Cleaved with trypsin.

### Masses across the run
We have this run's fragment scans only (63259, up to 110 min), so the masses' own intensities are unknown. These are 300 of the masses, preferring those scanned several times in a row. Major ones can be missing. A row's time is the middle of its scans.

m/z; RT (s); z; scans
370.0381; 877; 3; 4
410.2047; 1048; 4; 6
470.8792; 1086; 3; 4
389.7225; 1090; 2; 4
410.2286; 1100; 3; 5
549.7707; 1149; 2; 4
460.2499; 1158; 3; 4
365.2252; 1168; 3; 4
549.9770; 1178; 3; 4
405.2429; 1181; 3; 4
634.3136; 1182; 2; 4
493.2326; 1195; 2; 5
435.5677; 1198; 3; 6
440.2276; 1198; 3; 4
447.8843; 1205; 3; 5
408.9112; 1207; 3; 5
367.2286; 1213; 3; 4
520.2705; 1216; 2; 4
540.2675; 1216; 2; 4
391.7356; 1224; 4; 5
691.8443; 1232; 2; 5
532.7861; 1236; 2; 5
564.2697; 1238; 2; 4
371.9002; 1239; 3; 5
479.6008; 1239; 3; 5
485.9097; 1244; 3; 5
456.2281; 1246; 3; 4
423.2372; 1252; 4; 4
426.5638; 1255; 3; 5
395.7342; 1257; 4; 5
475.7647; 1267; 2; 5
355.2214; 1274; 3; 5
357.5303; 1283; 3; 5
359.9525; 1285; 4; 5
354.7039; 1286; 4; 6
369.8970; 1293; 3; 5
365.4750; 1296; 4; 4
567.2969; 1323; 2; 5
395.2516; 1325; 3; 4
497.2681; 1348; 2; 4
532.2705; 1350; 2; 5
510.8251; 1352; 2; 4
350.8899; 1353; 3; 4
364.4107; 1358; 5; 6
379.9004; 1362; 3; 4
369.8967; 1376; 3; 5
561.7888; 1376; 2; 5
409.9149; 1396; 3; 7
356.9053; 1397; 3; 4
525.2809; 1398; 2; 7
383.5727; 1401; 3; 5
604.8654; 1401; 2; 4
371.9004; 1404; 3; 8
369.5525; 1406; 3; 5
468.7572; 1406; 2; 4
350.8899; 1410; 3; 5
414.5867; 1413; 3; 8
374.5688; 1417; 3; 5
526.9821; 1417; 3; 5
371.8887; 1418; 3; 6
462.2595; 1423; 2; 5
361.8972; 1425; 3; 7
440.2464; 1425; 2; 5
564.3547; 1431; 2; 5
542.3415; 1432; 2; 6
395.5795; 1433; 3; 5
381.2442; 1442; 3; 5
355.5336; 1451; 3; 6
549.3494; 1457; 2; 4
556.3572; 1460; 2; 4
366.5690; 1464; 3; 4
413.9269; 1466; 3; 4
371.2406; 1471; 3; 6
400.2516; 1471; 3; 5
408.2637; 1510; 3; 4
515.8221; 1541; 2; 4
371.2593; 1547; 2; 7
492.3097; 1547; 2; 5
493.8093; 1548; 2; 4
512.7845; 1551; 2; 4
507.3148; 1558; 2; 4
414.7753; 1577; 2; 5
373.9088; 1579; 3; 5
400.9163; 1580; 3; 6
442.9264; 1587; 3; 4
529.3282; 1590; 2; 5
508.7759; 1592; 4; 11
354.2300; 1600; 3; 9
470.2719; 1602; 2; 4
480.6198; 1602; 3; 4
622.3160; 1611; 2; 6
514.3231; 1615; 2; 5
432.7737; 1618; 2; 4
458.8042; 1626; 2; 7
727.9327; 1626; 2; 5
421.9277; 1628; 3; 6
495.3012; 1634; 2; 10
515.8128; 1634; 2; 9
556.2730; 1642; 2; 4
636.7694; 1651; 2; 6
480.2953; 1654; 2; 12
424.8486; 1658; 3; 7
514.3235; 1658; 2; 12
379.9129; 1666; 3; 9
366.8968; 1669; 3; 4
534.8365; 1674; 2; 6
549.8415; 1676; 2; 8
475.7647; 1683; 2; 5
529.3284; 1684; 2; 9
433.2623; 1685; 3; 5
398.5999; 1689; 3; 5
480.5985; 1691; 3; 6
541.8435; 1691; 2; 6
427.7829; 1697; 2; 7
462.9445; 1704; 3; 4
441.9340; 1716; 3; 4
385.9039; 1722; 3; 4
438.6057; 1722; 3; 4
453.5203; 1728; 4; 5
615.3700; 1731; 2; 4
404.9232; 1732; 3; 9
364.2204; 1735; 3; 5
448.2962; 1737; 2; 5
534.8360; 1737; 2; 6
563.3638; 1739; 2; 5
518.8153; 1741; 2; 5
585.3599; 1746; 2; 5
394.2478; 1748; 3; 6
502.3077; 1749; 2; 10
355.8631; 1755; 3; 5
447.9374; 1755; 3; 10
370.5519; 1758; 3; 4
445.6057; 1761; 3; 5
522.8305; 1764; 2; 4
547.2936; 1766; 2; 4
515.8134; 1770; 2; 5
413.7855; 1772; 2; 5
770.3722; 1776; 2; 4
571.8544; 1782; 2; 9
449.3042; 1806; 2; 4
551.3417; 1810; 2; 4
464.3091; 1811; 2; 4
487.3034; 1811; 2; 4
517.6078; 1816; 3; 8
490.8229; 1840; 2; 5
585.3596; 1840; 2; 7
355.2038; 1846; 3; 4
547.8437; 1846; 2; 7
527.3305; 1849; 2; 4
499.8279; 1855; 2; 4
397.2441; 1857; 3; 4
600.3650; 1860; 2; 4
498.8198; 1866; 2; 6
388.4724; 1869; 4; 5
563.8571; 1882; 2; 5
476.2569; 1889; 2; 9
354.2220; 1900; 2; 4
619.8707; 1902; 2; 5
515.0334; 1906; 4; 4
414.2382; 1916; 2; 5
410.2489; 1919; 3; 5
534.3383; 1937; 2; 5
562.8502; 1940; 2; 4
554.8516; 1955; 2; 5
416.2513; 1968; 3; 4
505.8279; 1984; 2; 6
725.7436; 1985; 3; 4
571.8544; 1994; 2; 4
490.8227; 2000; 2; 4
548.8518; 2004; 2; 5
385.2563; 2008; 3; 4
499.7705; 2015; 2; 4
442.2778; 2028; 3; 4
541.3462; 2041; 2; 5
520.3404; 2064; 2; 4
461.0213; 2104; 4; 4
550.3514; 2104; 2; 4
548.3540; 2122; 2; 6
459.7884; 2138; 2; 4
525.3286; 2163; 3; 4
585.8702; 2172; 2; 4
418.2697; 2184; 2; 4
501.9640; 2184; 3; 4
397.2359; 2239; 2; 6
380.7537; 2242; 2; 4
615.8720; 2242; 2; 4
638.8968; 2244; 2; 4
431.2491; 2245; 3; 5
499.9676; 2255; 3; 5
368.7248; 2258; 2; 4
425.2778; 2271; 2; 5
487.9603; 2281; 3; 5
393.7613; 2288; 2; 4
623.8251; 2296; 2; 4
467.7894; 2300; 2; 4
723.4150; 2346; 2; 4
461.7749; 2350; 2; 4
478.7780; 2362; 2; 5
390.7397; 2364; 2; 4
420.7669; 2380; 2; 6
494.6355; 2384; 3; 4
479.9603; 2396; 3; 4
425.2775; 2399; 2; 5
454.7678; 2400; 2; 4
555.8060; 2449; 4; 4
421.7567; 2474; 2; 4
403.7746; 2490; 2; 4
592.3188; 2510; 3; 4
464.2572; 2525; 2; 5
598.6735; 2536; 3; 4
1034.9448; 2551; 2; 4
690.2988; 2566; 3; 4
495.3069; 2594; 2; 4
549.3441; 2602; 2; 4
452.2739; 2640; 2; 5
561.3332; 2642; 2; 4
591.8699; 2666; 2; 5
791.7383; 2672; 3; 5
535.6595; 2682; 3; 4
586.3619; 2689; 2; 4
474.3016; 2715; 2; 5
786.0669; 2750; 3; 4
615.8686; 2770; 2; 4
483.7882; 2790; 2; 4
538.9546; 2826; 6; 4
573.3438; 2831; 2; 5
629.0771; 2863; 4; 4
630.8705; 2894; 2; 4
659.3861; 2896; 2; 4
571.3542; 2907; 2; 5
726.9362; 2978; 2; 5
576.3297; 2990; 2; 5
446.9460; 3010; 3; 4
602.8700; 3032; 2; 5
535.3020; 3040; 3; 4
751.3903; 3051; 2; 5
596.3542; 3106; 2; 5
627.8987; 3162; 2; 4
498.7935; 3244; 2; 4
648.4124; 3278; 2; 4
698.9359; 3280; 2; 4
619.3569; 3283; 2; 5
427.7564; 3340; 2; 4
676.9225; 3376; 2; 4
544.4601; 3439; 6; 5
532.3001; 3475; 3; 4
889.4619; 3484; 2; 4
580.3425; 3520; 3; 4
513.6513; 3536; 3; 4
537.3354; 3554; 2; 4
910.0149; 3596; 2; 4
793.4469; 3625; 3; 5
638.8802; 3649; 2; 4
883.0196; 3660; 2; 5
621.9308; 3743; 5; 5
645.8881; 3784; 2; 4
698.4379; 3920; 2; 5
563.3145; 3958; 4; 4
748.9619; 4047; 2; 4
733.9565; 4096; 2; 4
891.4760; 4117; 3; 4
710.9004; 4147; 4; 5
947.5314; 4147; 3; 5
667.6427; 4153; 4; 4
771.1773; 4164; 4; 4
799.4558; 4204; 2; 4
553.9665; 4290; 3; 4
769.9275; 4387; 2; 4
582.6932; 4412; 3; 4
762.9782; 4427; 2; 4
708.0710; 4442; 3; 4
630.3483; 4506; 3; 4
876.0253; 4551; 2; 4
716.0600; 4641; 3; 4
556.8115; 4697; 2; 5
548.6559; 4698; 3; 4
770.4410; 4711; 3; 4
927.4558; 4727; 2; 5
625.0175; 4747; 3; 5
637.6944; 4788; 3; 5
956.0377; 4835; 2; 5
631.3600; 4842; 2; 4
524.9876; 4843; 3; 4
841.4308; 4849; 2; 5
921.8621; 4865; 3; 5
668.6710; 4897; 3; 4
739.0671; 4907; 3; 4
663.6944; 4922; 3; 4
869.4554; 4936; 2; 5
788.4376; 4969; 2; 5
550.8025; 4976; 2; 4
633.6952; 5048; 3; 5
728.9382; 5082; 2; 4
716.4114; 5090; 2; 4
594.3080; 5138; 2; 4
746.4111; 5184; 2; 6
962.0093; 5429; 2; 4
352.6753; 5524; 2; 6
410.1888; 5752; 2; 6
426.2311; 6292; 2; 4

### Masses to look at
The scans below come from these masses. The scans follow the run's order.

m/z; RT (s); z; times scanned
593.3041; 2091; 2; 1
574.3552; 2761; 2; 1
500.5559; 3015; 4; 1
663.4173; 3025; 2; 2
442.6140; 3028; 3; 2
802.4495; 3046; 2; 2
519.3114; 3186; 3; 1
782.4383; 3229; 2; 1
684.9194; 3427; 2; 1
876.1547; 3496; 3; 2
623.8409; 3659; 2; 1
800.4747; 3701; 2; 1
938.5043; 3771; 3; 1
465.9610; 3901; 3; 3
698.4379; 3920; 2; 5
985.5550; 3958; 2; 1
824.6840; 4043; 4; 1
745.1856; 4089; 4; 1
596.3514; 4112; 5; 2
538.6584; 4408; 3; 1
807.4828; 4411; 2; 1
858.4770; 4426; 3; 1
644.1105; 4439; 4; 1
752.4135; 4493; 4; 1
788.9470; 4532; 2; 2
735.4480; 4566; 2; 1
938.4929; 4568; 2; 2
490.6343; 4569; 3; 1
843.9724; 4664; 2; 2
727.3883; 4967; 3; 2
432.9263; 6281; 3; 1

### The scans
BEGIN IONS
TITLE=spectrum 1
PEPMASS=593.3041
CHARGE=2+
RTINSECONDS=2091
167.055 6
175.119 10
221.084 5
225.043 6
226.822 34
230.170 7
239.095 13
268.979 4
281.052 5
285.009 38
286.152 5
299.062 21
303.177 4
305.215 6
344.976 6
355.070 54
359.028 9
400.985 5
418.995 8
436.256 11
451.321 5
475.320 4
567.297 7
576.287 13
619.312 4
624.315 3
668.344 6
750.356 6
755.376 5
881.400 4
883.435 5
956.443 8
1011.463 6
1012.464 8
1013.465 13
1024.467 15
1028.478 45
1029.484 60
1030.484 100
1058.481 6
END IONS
Proposed sequence: (tmtpro)-MMTSQQR, fairly high, 90%
Matched peaks: 436.26 b1, 175.12 y1, 567.30 b2, 750.36 y6, 305.22 tag ion, 668.34 b3, 755.38 b4, 286.15 y2-NH3, 883.44 b5, 619.31 y5, 303.18 y2

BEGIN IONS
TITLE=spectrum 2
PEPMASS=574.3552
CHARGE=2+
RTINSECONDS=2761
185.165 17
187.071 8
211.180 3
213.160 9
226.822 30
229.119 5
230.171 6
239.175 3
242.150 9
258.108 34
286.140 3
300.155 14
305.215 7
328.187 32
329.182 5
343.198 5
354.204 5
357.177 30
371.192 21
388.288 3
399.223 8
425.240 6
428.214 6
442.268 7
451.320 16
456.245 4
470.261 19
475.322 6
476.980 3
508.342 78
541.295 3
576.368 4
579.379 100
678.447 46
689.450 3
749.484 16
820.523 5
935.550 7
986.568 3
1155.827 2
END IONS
Proposed sequence: VLDAAVAGK(tmtpro), high, 99%
Matched peaks: 579.38 y3, 508.34 y2, 678.45 y4, 258.11 internal DAA, 328.19 b3, 357.18 internal DAAV, 371.19 internal LDAA, 470.26 b5, 185.17 a2, 451.32 y1, 749.48 y5, 300.16 internal LDA, 242.15 internal AAV, 213.16 b2, 187.07 internal DA, 399.22 b4, 935.55 y7, 442.27 a5, 305.22 tag ion, 229.12 internal LD, 820.52 y6

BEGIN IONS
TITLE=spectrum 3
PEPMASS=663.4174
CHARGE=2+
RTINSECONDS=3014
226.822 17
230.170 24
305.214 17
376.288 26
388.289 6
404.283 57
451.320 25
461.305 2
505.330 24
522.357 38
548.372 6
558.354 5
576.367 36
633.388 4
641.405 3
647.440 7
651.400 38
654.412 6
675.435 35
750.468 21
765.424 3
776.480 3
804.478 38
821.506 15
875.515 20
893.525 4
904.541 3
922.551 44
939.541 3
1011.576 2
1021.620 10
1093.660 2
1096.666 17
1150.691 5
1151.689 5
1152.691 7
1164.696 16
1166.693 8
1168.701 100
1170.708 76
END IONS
Proposed sequence: (tmtpro)-VTAVEAK(tmtpro), high, 99%
Matched peaks: 404.28 b1, 922.55 y6, 651.40 y3, 804.48 b5, 522.36 y2, 576.37 b3, 675.44 b4, 376.29 a1, 451.32 y1, 505.33 b2, 750.47 y4, 875.52 b6, 305.21 tag ion, 821.51 y5, 647.44 a4, 654.41 precursor-H2O++, 548.37 a3, 558.35 b3-H2O, 633.39 y3-H2O, 776.48 a5, 904.54 y6-H2O

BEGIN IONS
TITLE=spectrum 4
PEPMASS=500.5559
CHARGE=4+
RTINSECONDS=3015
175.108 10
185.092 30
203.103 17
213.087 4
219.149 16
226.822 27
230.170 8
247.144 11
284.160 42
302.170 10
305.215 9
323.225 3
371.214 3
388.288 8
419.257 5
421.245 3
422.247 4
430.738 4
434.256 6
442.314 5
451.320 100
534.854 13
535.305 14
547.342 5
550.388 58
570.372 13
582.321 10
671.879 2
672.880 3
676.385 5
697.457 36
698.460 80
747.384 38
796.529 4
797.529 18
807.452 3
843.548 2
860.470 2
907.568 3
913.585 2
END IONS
Proposed sequence: (tmtpro)-ETPDLAANK(tmtpro)K(tmtpro), high, 99%
Matched peaks: 451.32 y1, 747.38 b4, 535.31 b2, 570.37 y5++, 534.85 y4++, 305.22 tag ion, 434.26 b1, 442.31 y2++, 860.47 b5

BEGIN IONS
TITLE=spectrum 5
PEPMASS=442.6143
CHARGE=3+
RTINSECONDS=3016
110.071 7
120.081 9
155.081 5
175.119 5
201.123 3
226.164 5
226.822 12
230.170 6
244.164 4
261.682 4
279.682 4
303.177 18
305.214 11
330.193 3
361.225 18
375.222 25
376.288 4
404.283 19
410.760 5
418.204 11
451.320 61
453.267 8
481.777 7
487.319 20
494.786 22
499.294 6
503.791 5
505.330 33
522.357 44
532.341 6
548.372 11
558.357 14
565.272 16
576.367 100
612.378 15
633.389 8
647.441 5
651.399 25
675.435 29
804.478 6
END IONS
Same neutral mass as scan 3, at another charge and at about the same time. The peaks in common include that scan's b1, b2, b3, b4, b5, y1, y2 and y3.
Proposed sequence: (tmtpro)-VTAVEAK(tmtpro), fairly high, 95%
Matched peaks: 576.37 b3, 451.32 y1, 522.36 y2, 505.33 b2, 675.44 b4, 651.40 y3, 487.32 b2-H2O, 404.28 b1, 558.36 b3-H2O, 548.37 a3, 305.21 tag ion, 453.27 y6-NH3++, 633.39 y3-H2O, 804.48 b5, 647.44 a4, 226.16 y1++, 376.29 a1, 261.68 y2++
Further peaks fit a co-eluting peptide: (tmtpro)-HGIHVGTPVFDGAR, 4+, precursor 442.50. Ions: 175.12 y1, 303.18 y3, 418.20 y4, 499.29 b2, 565.27 y5, 612.38 b3

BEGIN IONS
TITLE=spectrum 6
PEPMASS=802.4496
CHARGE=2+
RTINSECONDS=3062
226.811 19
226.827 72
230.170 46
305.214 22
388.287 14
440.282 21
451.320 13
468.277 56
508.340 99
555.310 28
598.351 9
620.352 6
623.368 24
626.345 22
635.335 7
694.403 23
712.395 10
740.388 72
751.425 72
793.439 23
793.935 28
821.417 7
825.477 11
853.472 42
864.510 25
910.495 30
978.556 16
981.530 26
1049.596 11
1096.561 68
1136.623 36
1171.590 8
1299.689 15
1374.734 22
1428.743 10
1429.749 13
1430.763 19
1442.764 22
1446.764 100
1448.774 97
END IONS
Proposed sequence: (tmtpro)-YSANLGAN(deam)GK(tmtpro), high, 99%
Matched peaks: 508.34 y2, 751.43 y5, 740.39 b4, 1096.56 b8, 468.28 b1, 853.47 b5, 1136.62 y9, 910.50 b6, 555.31 b2, 793.94 precursor-NH3++, 981.53 b7, 864.51 y6, 623.37 y3, 793.44 precursor-H2O++, 694.40 y4, 626.35 b3, 305.21 tag ion, 440.28 a1, 978.56 y7, 451.32 y1, 1049.60 y8, 825.48 a5, 712.40 a4, 598.35 a3

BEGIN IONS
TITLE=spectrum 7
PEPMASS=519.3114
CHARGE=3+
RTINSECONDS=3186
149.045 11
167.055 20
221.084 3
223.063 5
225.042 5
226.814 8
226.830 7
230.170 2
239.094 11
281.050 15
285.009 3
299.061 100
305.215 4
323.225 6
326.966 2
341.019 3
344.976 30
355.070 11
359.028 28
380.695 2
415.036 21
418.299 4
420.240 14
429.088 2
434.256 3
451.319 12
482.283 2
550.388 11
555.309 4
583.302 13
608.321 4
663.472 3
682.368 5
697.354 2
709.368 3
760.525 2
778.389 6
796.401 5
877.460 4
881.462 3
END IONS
Proposed sequence: (tmtpro)-STDTSPLVK(tmtpro), fairly high, 90%
Matched peaks: 451.32 y1, 550.39 y2, 778.39 b5-H2O, 796.40 b5, 305.22 tag ion, 608.32 b3, 709.37 b4, 663.47 y3, 760.53 y4

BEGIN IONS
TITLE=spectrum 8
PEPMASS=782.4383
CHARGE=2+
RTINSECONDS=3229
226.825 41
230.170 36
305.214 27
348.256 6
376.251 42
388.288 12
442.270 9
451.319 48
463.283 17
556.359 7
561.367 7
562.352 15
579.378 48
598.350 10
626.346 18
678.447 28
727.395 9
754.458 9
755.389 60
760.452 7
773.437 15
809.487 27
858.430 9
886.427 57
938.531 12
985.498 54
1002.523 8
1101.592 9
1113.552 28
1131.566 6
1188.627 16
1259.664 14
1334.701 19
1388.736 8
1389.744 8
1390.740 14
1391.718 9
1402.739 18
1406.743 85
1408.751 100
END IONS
Proposed sequence: (tmtpro)-ASYEMVQK(tmtpro), high, 99%
Matched peaks: 755.39 b4, 886.43 b5, 985.50 b6, 451.32 y1, 579.38 y2, 376.25 b1, 1113.55 b7, 678.45 y3, 305.21 tag ion, 809.49 y4, 626.35 b3, 463.28 b2, 1188.63 y7, 773.44 precursor-H2O++, 562.35 y2-NH3, 938.53 y5, 598.35 a3, 727.40 a4, 1101.59 y6, 858.43 a5, 561.37 y2-H2O, 348.26 a1

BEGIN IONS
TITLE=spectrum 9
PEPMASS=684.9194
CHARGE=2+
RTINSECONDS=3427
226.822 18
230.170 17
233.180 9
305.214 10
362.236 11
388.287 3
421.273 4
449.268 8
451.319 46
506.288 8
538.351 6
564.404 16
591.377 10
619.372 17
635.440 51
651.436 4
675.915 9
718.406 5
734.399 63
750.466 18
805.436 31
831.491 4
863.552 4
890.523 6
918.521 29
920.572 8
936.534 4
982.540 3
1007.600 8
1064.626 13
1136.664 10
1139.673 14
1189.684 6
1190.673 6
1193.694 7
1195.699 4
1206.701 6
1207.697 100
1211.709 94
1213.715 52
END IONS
Proposed sequence: (tmtpro)-GSGIDALK(tmtpro), high, 99%
Matched peaks: 734.40 b5, 635.44 y3, 451.32 y1, 805.44 b6, 918.52 b7, 750.47 y4, 619.37 b4, 564.40 y2, 362.24 b1, 305.21 tag ion, 591.38 a4, 675.92 precursor-H2O++, 506.29 b3, 1007.60 y7, 920.57 y6, 449.27 b2, 890.52 a7, 863.55 y5, 421.27 a2

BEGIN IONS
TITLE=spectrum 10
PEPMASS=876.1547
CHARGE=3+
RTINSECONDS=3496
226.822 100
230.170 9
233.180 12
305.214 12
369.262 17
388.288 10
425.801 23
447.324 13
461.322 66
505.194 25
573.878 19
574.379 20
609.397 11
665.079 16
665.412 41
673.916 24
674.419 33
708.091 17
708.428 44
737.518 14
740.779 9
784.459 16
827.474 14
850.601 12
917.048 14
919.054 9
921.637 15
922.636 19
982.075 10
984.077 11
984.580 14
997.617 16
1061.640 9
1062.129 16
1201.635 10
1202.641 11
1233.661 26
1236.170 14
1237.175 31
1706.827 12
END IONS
Proposed sequence: (tmtpro)-K(tmtpro)LAPQAEVK(tmtpro)DEPMEE, high, 99%
Matched peaks: 461.32 b3++, 674.42 b7++ iso1, 505.19 y4, 673.92 b7++, 425.80 b2++, 574.38 b5++ iso1, 573.88 b5++, 369.26 b1++, 921.64 b3, 737.52 b1, 305.21 tag ion, 850.60 b2, 609.40 b6++, 1061.64 b11++

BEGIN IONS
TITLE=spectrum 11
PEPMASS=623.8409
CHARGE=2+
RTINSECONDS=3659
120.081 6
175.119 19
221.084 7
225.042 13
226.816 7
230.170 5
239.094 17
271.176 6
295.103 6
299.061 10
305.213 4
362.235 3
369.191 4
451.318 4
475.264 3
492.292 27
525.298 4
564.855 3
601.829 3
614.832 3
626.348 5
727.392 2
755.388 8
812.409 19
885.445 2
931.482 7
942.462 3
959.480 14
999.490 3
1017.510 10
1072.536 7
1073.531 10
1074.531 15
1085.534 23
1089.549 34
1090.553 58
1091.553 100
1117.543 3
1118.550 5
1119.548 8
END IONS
Proposed sequence: (tmtpro)-GYTEGFLR, high, 99%
Matched peaks: 492.29 y4, 175.12 y1, 812.41 b5, 959.48 b6, 755.39 b4, 931.48 a6, 271.18 y2-NH3, 120.08 Imm-F, 626.35 b3, 525.30 b2, 305.21 tag ion, 362.24 b1, 614.83 precursor-H2O++, 475.26 y4-NH3, 885.45 y7, 727.39 a4

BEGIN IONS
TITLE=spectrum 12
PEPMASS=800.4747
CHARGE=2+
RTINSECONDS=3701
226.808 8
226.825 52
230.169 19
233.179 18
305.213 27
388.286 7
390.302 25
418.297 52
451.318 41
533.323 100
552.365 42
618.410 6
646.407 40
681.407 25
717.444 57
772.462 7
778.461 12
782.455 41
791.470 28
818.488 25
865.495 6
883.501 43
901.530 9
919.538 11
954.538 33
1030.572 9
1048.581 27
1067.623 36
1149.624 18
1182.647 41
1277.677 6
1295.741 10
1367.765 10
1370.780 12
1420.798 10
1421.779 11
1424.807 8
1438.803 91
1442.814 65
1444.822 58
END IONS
Proposed sequence: (tmtpro)-IDLATTETK(tmtpro), high, 99%
Matched peaks: 533.32 b2, 717.44 b4, 418.30 b1, 883.50 y5, 552.37 y2, 451.32 y1, 1182.65 y8, 782.46 y4, 646.41 b3, 1067.62 y7, 954.54 y6, 791.47 precursor-H2O++, 305.21 tag ion, 1048.58 b7, 818.49 b5, 681.41 y3, 390.30 a1, 1149.62 b8, 919.54 b6, 1030.57 b7-H2O, 901.53 b6-H2O, 865.50 y5-H2O, 618.41 a3

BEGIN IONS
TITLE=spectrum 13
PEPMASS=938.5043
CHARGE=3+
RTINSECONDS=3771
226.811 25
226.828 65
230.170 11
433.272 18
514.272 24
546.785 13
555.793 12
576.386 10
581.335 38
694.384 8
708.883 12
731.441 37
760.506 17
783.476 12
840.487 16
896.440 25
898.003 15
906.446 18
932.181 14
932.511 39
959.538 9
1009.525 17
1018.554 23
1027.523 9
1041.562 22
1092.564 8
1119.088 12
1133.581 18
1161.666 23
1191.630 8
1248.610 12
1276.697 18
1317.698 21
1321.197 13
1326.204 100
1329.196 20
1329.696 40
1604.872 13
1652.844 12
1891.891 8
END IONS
Proposed sequence: (tmtpro)-QFNSDITVTNLDGTGK(tmtpro)PANGR, fairly high, 90%
Matched peaks: 932.51 precursor-H2O+++, 581.34 y9++, 896.44 b5, 514.27 y5, 1161.67 y9, 1276.70 y10, 433.27 b1, 1009.53 b6, 1604.87 y13, 1652.84 b12, 959.54 y16++, 1092.56 b7-H2O, 1191.63 b8-H2O, 694.38 b3

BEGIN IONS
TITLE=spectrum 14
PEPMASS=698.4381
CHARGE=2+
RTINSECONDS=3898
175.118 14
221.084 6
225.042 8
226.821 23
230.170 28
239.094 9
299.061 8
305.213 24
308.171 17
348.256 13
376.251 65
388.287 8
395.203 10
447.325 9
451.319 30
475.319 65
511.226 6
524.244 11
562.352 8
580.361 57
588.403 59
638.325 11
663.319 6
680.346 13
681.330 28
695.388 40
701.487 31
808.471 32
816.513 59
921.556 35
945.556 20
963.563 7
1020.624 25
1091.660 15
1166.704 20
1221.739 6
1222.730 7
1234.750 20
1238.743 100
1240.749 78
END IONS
Proposed sequence: (tmtpro)-AVLLDEK(tmtpro), high, 99%
Matched peaks: 376.25 b1, 475.32 b2, 588.40 b3, 816.51 b5, 580.36 y2, 695.39 y3, 921.56 y5, 808.47 y4, 701.49 b4, 451.32 y1, 1020.62 y6, 305.21 tag ion, 945.56 b6, 348.26 a1, 447.33 a2, 562.35 y2-H2O

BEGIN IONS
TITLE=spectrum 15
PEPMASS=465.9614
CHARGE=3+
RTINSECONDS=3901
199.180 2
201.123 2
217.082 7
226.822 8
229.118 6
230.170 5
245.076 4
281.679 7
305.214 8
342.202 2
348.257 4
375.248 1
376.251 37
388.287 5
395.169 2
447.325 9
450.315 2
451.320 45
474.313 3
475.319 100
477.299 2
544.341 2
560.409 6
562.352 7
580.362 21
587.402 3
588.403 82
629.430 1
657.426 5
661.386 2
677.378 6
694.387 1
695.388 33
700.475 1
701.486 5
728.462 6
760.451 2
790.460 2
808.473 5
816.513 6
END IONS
Same neutral mass as scan 14, at another charge and at about the same time. Shared peaks include scan 14's b2, b3, b4, b5, y1, y2, y3 and y4.
Proposed sequence: (tmtpro)-AVLLDEK(tmtpro), high, 99%
Matched peaks: 475.32 b2, 588.40 b3, 451.32 y1, 376.25 b1, 695.39 y3, 580.36 y2, 447.33 a2, 305.21 tag ion, 562.35 y2-H2O, 217.08 internal DE-CO, 281.68 y2-H2O++, 677.38 y3-H2O, 560.41 a3, 229.12 internal LD, 816.51 b5, 701.49 b4, 808.47 y4, 348.26 a1, 245.08 internal DE, 201.12 internal LD-CO, 342.20 internal LLD, 790.46 y4-H2O

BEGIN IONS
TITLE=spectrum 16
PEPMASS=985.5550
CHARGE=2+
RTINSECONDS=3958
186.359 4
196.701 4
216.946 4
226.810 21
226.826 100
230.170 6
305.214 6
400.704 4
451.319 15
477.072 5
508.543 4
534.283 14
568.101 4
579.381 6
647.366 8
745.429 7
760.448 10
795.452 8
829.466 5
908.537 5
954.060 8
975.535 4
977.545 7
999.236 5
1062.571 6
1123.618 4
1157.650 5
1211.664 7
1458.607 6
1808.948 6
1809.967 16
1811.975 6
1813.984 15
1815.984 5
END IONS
Proposed sequence: (tmtpro)-NDLLSQSLSEQK(tmtpro), high, 99%
Matched peaks: 451.32 y1, 534.28 b2, 760.45 b4, 795.45 y4, 647.37 b3, 977.55 y6-H2O, 305.21 tag ion, 1062.57 b7, 579.38 y2, 829.47 b5-H2O, 908.54 y5, 1157.65 b8-H2O, 975.54 b6, 1123.62 y7

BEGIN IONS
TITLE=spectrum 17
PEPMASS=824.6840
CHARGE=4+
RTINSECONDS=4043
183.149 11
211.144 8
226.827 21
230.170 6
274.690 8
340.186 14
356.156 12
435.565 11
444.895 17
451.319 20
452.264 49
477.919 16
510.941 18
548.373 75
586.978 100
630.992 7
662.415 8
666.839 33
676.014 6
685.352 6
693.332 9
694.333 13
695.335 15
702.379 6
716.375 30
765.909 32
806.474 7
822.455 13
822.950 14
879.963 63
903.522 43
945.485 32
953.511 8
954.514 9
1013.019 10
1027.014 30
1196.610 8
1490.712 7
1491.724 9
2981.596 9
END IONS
Proposed sequence: (tmtpro)-QSGGRGQYGHVVIDMYPLEPGSNPK(tmtpro) selected as M+1, high, 99%
Matched peaks: 586.98 b14+++, 548.37 y2, 879.96 b14++, 452.26 y6++, 903.52 y6, 666.84 b10++, 765.91 b12++, 945.49 b15++, 1027.01 b16++, 716.38 b11++, 451.32 y1, 510.94 b12+++, 444.90 b10+++, 477.92 b11+++, 340.19 internal PLE, 822.95 b13++ iso1, 822.46 b13++, 356.16 internal PGSN, 183.15 internal PL-CO, 274.69 y2++, 211.14 internal PL, 1196.61 b19++, 662.42 y3, 806.47 y5

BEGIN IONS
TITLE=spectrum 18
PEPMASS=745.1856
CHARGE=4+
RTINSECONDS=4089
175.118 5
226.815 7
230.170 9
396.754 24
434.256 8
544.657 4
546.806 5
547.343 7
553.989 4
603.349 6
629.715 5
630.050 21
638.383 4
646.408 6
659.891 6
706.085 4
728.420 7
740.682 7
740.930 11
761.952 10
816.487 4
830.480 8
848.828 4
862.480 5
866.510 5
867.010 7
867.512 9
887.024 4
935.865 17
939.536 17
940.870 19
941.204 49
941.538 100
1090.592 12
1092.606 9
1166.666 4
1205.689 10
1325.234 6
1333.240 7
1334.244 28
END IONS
Proposed sequence: (tmtpro)-EIVSELDK(tmtpro)HIIGQDNAK(tmtpro)R, high, 99%
Matched peaks: 396.75 y4++, 630.05 y11+++, 1090.59 b7, 740.93 precursor-NH3++++, 761.95 b8++, 1205.69 y8, 1092.61 y7, 830.48 b9++, 434.26 b1, 728.42 y10++, 740.68 precursor-H2O++++, 547.34 b2, 646.41 b3, 659.89 y9++, 603.35 y8++, 175.12 y1, 862.48 b5, 546.81 y7++, 553.99 b9+++, 1166.67 y15++, 706.09 y13+++, 848.83 y17+++, 887.02 b10++

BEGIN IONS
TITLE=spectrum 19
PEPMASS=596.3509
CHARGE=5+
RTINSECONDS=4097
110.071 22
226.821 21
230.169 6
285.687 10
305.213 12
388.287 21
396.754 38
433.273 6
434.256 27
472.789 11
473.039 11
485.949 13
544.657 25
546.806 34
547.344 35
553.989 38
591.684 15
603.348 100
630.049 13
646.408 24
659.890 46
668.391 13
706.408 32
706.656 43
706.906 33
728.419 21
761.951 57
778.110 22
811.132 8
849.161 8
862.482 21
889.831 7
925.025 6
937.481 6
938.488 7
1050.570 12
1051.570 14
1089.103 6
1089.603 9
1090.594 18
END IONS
Same neutral mass as scan 18, in a different charge state and at about the same time. Shared peaks include that scan's b8++, b9+++, y4++, y7++, y8++, y9++, y10++ and y11+++.
Proposed sequence: (tmtpro)-EIVSELDK(tmtpro)HIIGQDNAK(tmtpro)R, high, 99%
Matched peaks: 603.35 y8++, 761.95 b8++, 659.89 y9++, 396.75 y4++, 553.99 b9+++, 547.34 b2, 546.81 y7++, 434.26 b1, 646.41 b3, 110.07 Imm-H, 778.11 y15+++, 862.48 b5, 226.82 y3+++, 728.42 y10++, 1090.59 b7, 591.68 b10+++, 630.05 y11+++, 485.95 y10+++, 668.39 y12+++, 305.21 tag ion, 811.13 y16+++

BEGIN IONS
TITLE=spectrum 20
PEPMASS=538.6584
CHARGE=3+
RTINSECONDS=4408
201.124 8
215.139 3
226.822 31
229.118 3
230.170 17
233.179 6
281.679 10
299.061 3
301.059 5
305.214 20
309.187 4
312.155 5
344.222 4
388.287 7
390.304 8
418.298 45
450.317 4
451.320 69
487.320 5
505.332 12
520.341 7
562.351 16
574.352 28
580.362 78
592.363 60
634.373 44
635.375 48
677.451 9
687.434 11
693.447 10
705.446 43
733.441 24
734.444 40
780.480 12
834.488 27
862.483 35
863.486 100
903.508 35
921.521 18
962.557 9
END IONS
Proposed sequence: (tmtpro)-ISSLESLEK(tmtpro), high, 99%
Matched peaks: 580.36 y2, 451.32 y1, 592.36 b3, 418.30 b1, 705.45 b4, 903.51 b6-H2O, 574.35 b3-H2O, 834.49 b5, 305.21 tag ion, 921.52 b6, 562.35 y2-H2O, 505.33 b2, 780.48 y4, 687.43 b4-H2O, 693.45 y3, 281.68 y2-H2O++, 677.45 a4, 201.12 internal SL, 390.30 a1, 487.32 b2-H2O

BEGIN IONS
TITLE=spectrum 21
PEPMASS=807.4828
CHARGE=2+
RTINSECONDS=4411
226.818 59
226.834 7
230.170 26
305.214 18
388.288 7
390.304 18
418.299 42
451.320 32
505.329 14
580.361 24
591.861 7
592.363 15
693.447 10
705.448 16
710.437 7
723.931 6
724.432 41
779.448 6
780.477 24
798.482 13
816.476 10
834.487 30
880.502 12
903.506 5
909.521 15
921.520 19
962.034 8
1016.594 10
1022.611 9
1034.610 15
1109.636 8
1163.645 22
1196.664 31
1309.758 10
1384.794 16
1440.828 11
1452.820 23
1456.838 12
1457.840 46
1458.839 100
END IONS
Same neutral mass as scan 20, in a different charge state and at about the same time. Recurring here: scan 20's b3, b4, b5, b6, y1, y2, y3 and y4.
Proposed sequence: (tmtpro)-ISSLESLEK(tmtpro), high, 99%
Matched peaks: 418.30 b1, 451.32 y1, 1196.66 y8, 834.49 b5, 580.36 y2, 780.48 y4, 1163.65 b8, 921.52 b6, 305.21 tag ion, 390.30 a1, 705.45 b4, 909.52 y5, 592.36 b3, 1034.61 b7, 505.33 b2, 798.48 precursor-H2O++, 693.45 y3, 1016.59 b7-H2O, 816.48 b5-H2O, 1022.61 y6, 1109.64 y7, 903.51 b6-H2O

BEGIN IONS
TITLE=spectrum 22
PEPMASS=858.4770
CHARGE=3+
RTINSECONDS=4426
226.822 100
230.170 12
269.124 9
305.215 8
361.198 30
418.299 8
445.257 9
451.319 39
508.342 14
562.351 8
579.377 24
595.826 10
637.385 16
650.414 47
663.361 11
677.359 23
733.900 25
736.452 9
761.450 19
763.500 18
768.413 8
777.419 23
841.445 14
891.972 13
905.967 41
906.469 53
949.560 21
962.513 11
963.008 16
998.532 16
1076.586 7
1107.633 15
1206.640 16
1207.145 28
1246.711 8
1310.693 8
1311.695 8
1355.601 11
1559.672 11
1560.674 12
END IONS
Proposed sequence: (tmtpro)-IERGEGPFYLSAGEIAQK(tmtpro), high, 99%
Matched peaks: 906.47 b14++ iso1, 650.41 y3, 905.97 b14++, 451.32 y1, 733.90 b10++, 579.38 y2, 677.36 b9++, 777.42 b11++, 949.56 y6, 763.50 y4, 963.01 b15++ iso1, 1107.63 y8, 841.45 b13++, 962.51 b15++, 595.83 b8++, 445.26 b5++, 768.41 b11-H2O++, 562.35 y2-NH3, 418.30 b1, 305.22 tag ion

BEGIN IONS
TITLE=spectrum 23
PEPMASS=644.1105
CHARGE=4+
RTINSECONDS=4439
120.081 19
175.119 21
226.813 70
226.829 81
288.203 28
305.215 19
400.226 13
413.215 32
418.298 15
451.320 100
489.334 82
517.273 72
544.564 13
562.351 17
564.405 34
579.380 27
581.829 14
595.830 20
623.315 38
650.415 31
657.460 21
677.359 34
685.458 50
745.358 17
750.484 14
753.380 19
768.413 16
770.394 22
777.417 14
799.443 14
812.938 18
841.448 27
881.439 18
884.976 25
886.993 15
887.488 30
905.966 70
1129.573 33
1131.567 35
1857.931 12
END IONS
The same neutral mass as scan 22, at another charge and at about the same time. Shared peaks include scan 22's b8++, b9++, b11++, b13++, b14++, y1, y2 and y3.
Proposed sequence: (tmtpro)-IERGEGPFYLSAGEIAQK(tmtpro), high, 99%
Matched peaks: 451.32 y1, 905.97 b14++, 677.36 b9++, 650.42 y3, 841.45 b13++, 579.38 y2, 595.83 b8++, 120.08 Imm-F, 305.22 tag ion, 812.94 b12++, 562.35 y2-NH3, 768.41 b11-H2O++, 418.30 b1, 777.42 b11++

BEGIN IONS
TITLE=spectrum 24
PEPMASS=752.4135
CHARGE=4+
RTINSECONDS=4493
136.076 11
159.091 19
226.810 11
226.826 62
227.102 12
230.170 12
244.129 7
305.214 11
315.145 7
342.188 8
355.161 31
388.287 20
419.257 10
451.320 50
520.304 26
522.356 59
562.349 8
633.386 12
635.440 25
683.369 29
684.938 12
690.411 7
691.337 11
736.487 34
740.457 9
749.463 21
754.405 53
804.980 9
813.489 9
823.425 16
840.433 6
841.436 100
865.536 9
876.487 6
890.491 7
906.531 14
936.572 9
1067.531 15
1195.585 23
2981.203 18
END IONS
Proposed sequence: (tmtpro)-NTYASPEQWQEK(tmtpro)AETLAK(tmtpro), high, 99%
Matched peaks: 841.44 b5, 522.36 y2, 754.41 b4, 451.32 y1, 736.49 y4, 355.16 internal PEQ, 683.37 b3, 520.30 b2, 635.44 y3, 1195.59 b8, 749.46 y8++, 159.09 Imm-W, 823.43 b5-H2O, 1067.53 b7, 906.53 y10++, 633.39 internal EK(tmtpro)A, 684.94 y7++, 227.10 internal PE, 136.08 Imm-Y, 305.21 tag ion, 419.26 b1, 865.54 y5, 813.49 y9++, 804.98 y9-NH3++, 936.57 y6, 740.46 y8-H2O++, 562.35 internal EK(tmtpro), 690.41 internal QEK(tmtpro), 315.15 internal QW, 876.49 internal WQEK(tmtpro)

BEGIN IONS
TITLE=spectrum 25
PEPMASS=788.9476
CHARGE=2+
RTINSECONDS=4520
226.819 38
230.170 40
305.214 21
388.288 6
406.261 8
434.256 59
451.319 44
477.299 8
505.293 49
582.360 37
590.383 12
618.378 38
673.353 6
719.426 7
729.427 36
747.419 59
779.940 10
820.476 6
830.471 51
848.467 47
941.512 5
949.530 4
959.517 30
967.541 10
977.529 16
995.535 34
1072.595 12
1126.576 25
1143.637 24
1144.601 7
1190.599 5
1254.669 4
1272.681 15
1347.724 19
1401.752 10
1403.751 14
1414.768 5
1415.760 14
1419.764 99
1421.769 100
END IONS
Proposed sequence: (tmtpro)-EALETFMK(tmtpro), high, 99%
Matched peaks: 434.26 b1, 747.42 b4, 830.47 y4, 505.29 b2, 848.47 b5, 451.32 y1, 618.38 b3, 582.36 y2, 729.43 y3, 995.54 b6, 959.52 y5, 1126.58 b7, 1143.64 y7, 305.21 tag ion, 977.53 b6-H2O, 1072.60 y6, 590.38 a3, 779.94 precursor-H2O++, 967.54 a6, 406.26 a1, 477.30 a2, 719.43 a4, 820.48 a5, 941.51 y5-H2O

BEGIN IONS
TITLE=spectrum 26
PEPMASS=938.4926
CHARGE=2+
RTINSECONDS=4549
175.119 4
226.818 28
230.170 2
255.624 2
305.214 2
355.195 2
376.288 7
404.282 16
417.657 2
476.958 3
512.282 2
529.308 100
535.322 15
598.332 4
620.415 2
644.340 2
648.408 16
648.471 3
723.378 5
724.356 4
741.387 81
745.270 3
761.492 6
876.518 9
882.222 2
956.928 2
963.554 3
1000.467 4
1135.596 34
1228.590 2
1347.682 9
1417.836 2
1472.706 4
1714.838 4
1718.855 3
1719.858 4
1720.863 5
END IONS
Proposed sequence: (tmtpro)-VMILDSGDPN(deam)GPLSR, high, 99%
Matched peaks: 529.31 y5, 741.39 y7, 1135.60 b8, 648.41 b3, 404.28 b1, 535.32 b2, 876.52 b5, 1347.68 b10, 376.29 a1, 761.49 b4, 723.38 y7-H2O, 175.12 y1, 1000.47 y10, 1472.71 y14, 724.36 y7-NH3, 963.55 b6, 305.21 tag ion, 1228.59 y12, 512.28 y5-NH3, 355.20 internal GPLS, 620.42 a3, 644.34 y6

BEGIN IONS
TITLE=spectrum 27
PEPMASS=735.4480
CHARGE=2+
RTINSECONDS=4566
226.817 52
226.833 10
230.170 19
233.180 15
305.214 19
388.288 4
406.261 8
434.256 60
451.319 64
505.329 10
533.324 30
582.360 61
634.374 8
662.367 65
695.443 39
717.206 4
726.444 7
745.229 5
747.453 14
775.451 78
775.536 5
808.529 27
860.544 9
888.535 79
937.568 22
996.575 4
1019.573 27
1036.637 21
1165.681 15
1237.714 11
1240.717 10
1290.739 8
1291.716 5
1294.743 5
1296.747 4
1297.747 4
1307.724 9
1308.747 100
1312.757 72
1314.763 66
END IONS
Proposed sequence: (tmtpro)-EVELLMK(tmtpro), high, 99%
Matched peaks: 888.54 b5, 775.45 b4, 662.37 b3, 451.32 y1, 582.36 y2, 434.26 b1, 695.44 y3, 533.32 b2, 1019.57 b6, 808.53 y4, 937.57 y5, 1036.64 y6, 305.21 tag ion, 747.45 a4, 505.33 a2, 860.54 a5, 634.37 a3, 406.26 a1, 726.44 precursor-H2O++

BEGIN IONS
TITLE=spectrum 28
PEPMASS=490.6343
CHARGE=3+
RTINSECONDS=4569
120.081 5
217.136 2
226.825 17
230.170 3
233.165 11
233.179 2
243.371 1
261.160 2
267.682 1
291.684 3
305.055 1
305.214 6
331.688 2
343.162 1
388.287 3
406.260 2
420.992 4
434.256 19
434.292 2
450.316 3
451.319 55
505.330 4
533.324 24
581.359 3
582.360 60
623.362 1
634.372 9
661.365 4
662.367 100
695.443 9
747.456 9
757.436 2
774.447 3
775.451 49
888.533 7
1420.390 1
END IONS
The same neutral mass as scan 27, at another charge and at about the same time. The peaks in common include scan 27's b1, b2, b3, b4, b5, y1, y2 and y3.
Proposed sequence: (tmtpro)-EVELLMK(tmtpro), high, 99%
Matched peaks: 662.37 b3, 582.36 y2, 451.32 y1, 775.45 b4, 533.32 b2, 434.26 b1, 634.37 a3, 695.44 y3, 747.46 a4, 888.53 b5, 305.21 tag ion, 505.33 a2, 291.68 y2++, 406.26 a1, 434.29 y1-NH3, 757.44 b4-H2O

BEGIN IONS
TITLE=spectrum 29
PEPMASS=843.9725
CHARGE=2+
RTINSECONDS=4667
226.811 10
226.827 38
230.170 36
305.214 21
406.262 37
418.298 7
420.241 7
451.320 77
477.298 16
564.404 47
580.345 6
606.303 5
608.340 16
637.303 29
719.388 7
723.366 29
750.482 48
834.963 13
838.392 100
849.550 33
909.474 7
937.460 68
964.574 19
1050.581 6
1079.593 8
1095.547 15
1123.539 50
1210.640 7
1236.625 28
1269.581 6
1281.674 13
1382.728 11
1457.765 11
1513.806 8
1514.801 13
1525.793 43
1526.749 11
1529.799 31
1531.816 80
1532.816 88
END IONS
Proposed sequence: (tmtpro)-TAMDDVWLK(tmtpro), high, 99%
Matched peaks: 838.39 b5, 451.32 y1, 937.46 b6, 1123.54 b7, 750.48 y3, 564.40 y2, 406.26 b1, 849.55 y4, 723.37 b4, 1236.63 b8, 305.21 tag ion, 964.57 y5, 477.30 b2, 608.34 b3, 1095.55 a7, 1281.67 y8, 834.96 precursor-H2O++, 1210.64 y7, 580.35 a3

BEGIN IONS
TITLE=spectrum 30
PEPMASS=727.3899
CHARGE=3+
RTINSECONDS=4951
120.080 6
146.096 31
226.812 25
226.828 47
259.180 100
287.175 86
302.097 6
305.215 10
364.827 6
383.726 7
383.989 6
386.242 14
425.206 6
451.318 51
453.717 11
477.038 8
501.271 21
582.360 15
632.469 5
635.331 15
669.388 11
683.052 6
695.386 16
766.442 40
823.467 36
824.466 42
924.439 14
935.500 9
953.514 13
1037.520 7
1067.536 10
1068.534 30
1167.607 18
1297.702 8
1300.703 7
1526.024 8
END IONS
Proposed sequence: unassigned

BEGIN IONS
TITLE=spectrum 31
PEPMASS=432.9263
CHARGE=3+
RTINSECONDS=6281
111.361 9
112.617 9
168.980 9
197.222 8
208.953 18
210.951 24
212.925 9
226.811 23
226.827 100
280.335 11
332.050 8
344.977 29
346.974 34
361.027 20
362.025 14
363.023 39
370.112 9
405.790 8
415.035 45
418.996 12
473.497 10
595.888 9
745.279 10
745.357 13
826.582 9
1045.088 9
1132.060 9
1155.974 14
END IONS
Proposed sequence: no reliable match

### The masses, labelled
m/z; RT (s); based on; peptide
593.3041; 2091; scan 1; (tmtpro)-MMTSQQR
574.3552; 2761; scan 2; VLDAAVAGK(tmtpro)
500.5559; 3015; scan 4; (tmtpro)-ETPDLAANK(tmtpro)K(tmtpro)
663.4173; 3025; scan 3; (tmtpro)-VTAVEAK(tmtpro)
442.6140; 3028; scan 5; (tmtpro)-VTAVEAK(tmtpro)
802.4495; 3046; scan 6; (tmtpro)-YSANLGAN(deam)GK(tmtpro)
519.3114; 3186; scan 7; (tmtpro)-STDTSPLVK(tmtpro)
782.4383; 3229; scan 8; (tmtpro)-ASYEMVQK(tmtpro)
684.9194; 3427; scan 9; (tmtpro)-GSGIDALK(tmtpro)
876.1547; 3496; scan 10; (tmtpro)-K(tmtpro)LAPQAEVK(tmtpro)DEPMEE
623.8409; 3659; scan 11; (tmtpro)-GYTEGFLR
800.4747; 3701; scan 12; (tmtpro)-IDLATTETK(tmtpro)
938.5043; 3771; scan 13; (tmtpro)-QFNSDITVTNLDGTGK(tmtpro)PANGR
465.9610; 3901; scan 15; (tmtpro)-AVLLDEK(tmtpro)
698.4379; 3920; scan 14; (tmtpro)-AVLLDEK(tmtpro)
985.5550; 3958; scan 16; (tmtpro)-NDLLSQSLSEQK(tmtpro)
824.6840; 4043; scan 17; (tmtpro)-QSGGRGQYGHVVIDMYPLEPGSNPK(tmtpro) selected as M+1
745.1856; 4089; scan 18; (tmtpro)-EIVSELDK(tmtpro)HIIGQDNAK(tmtpro)R
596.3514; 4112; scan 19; (tmtpro)-EIVSELDK(tmtpro)HIIGQDNAK(tmtpro)R
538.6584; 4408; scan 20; (tmtpro)-ISSLESLEK(tmtpro)
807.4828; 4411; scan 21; (tmtpro)-ISSLESLEK(tmtpro)
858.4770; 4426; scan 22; (tmtpro)-IERGEGPFYLSAGEIAQK(tmtpro)
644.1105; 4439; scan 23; (tmtpro)-IERGEGPFYLSAGEIAQK(tmtpro)
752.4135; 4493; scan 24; (tmtpro)-NTYASPEQWQEK(tmtpro)AETLAK(tmtpro)
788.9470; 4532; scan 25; (tmtpro)-EALETFMK(tmtpro)
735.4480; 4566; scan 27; (tmtpro)-EVELLMK(tmtpro)
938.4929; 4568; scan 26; (tmtpro)-VMILDSGDPN(deam)GPLSR
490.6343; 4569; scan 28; (tmtpro)-EVELLMK(tmtpro)
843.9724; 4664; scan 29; (tmtpro)-TAMDDVWLK(tmtpro)
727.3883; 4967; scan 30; no label
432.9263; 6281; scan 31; no label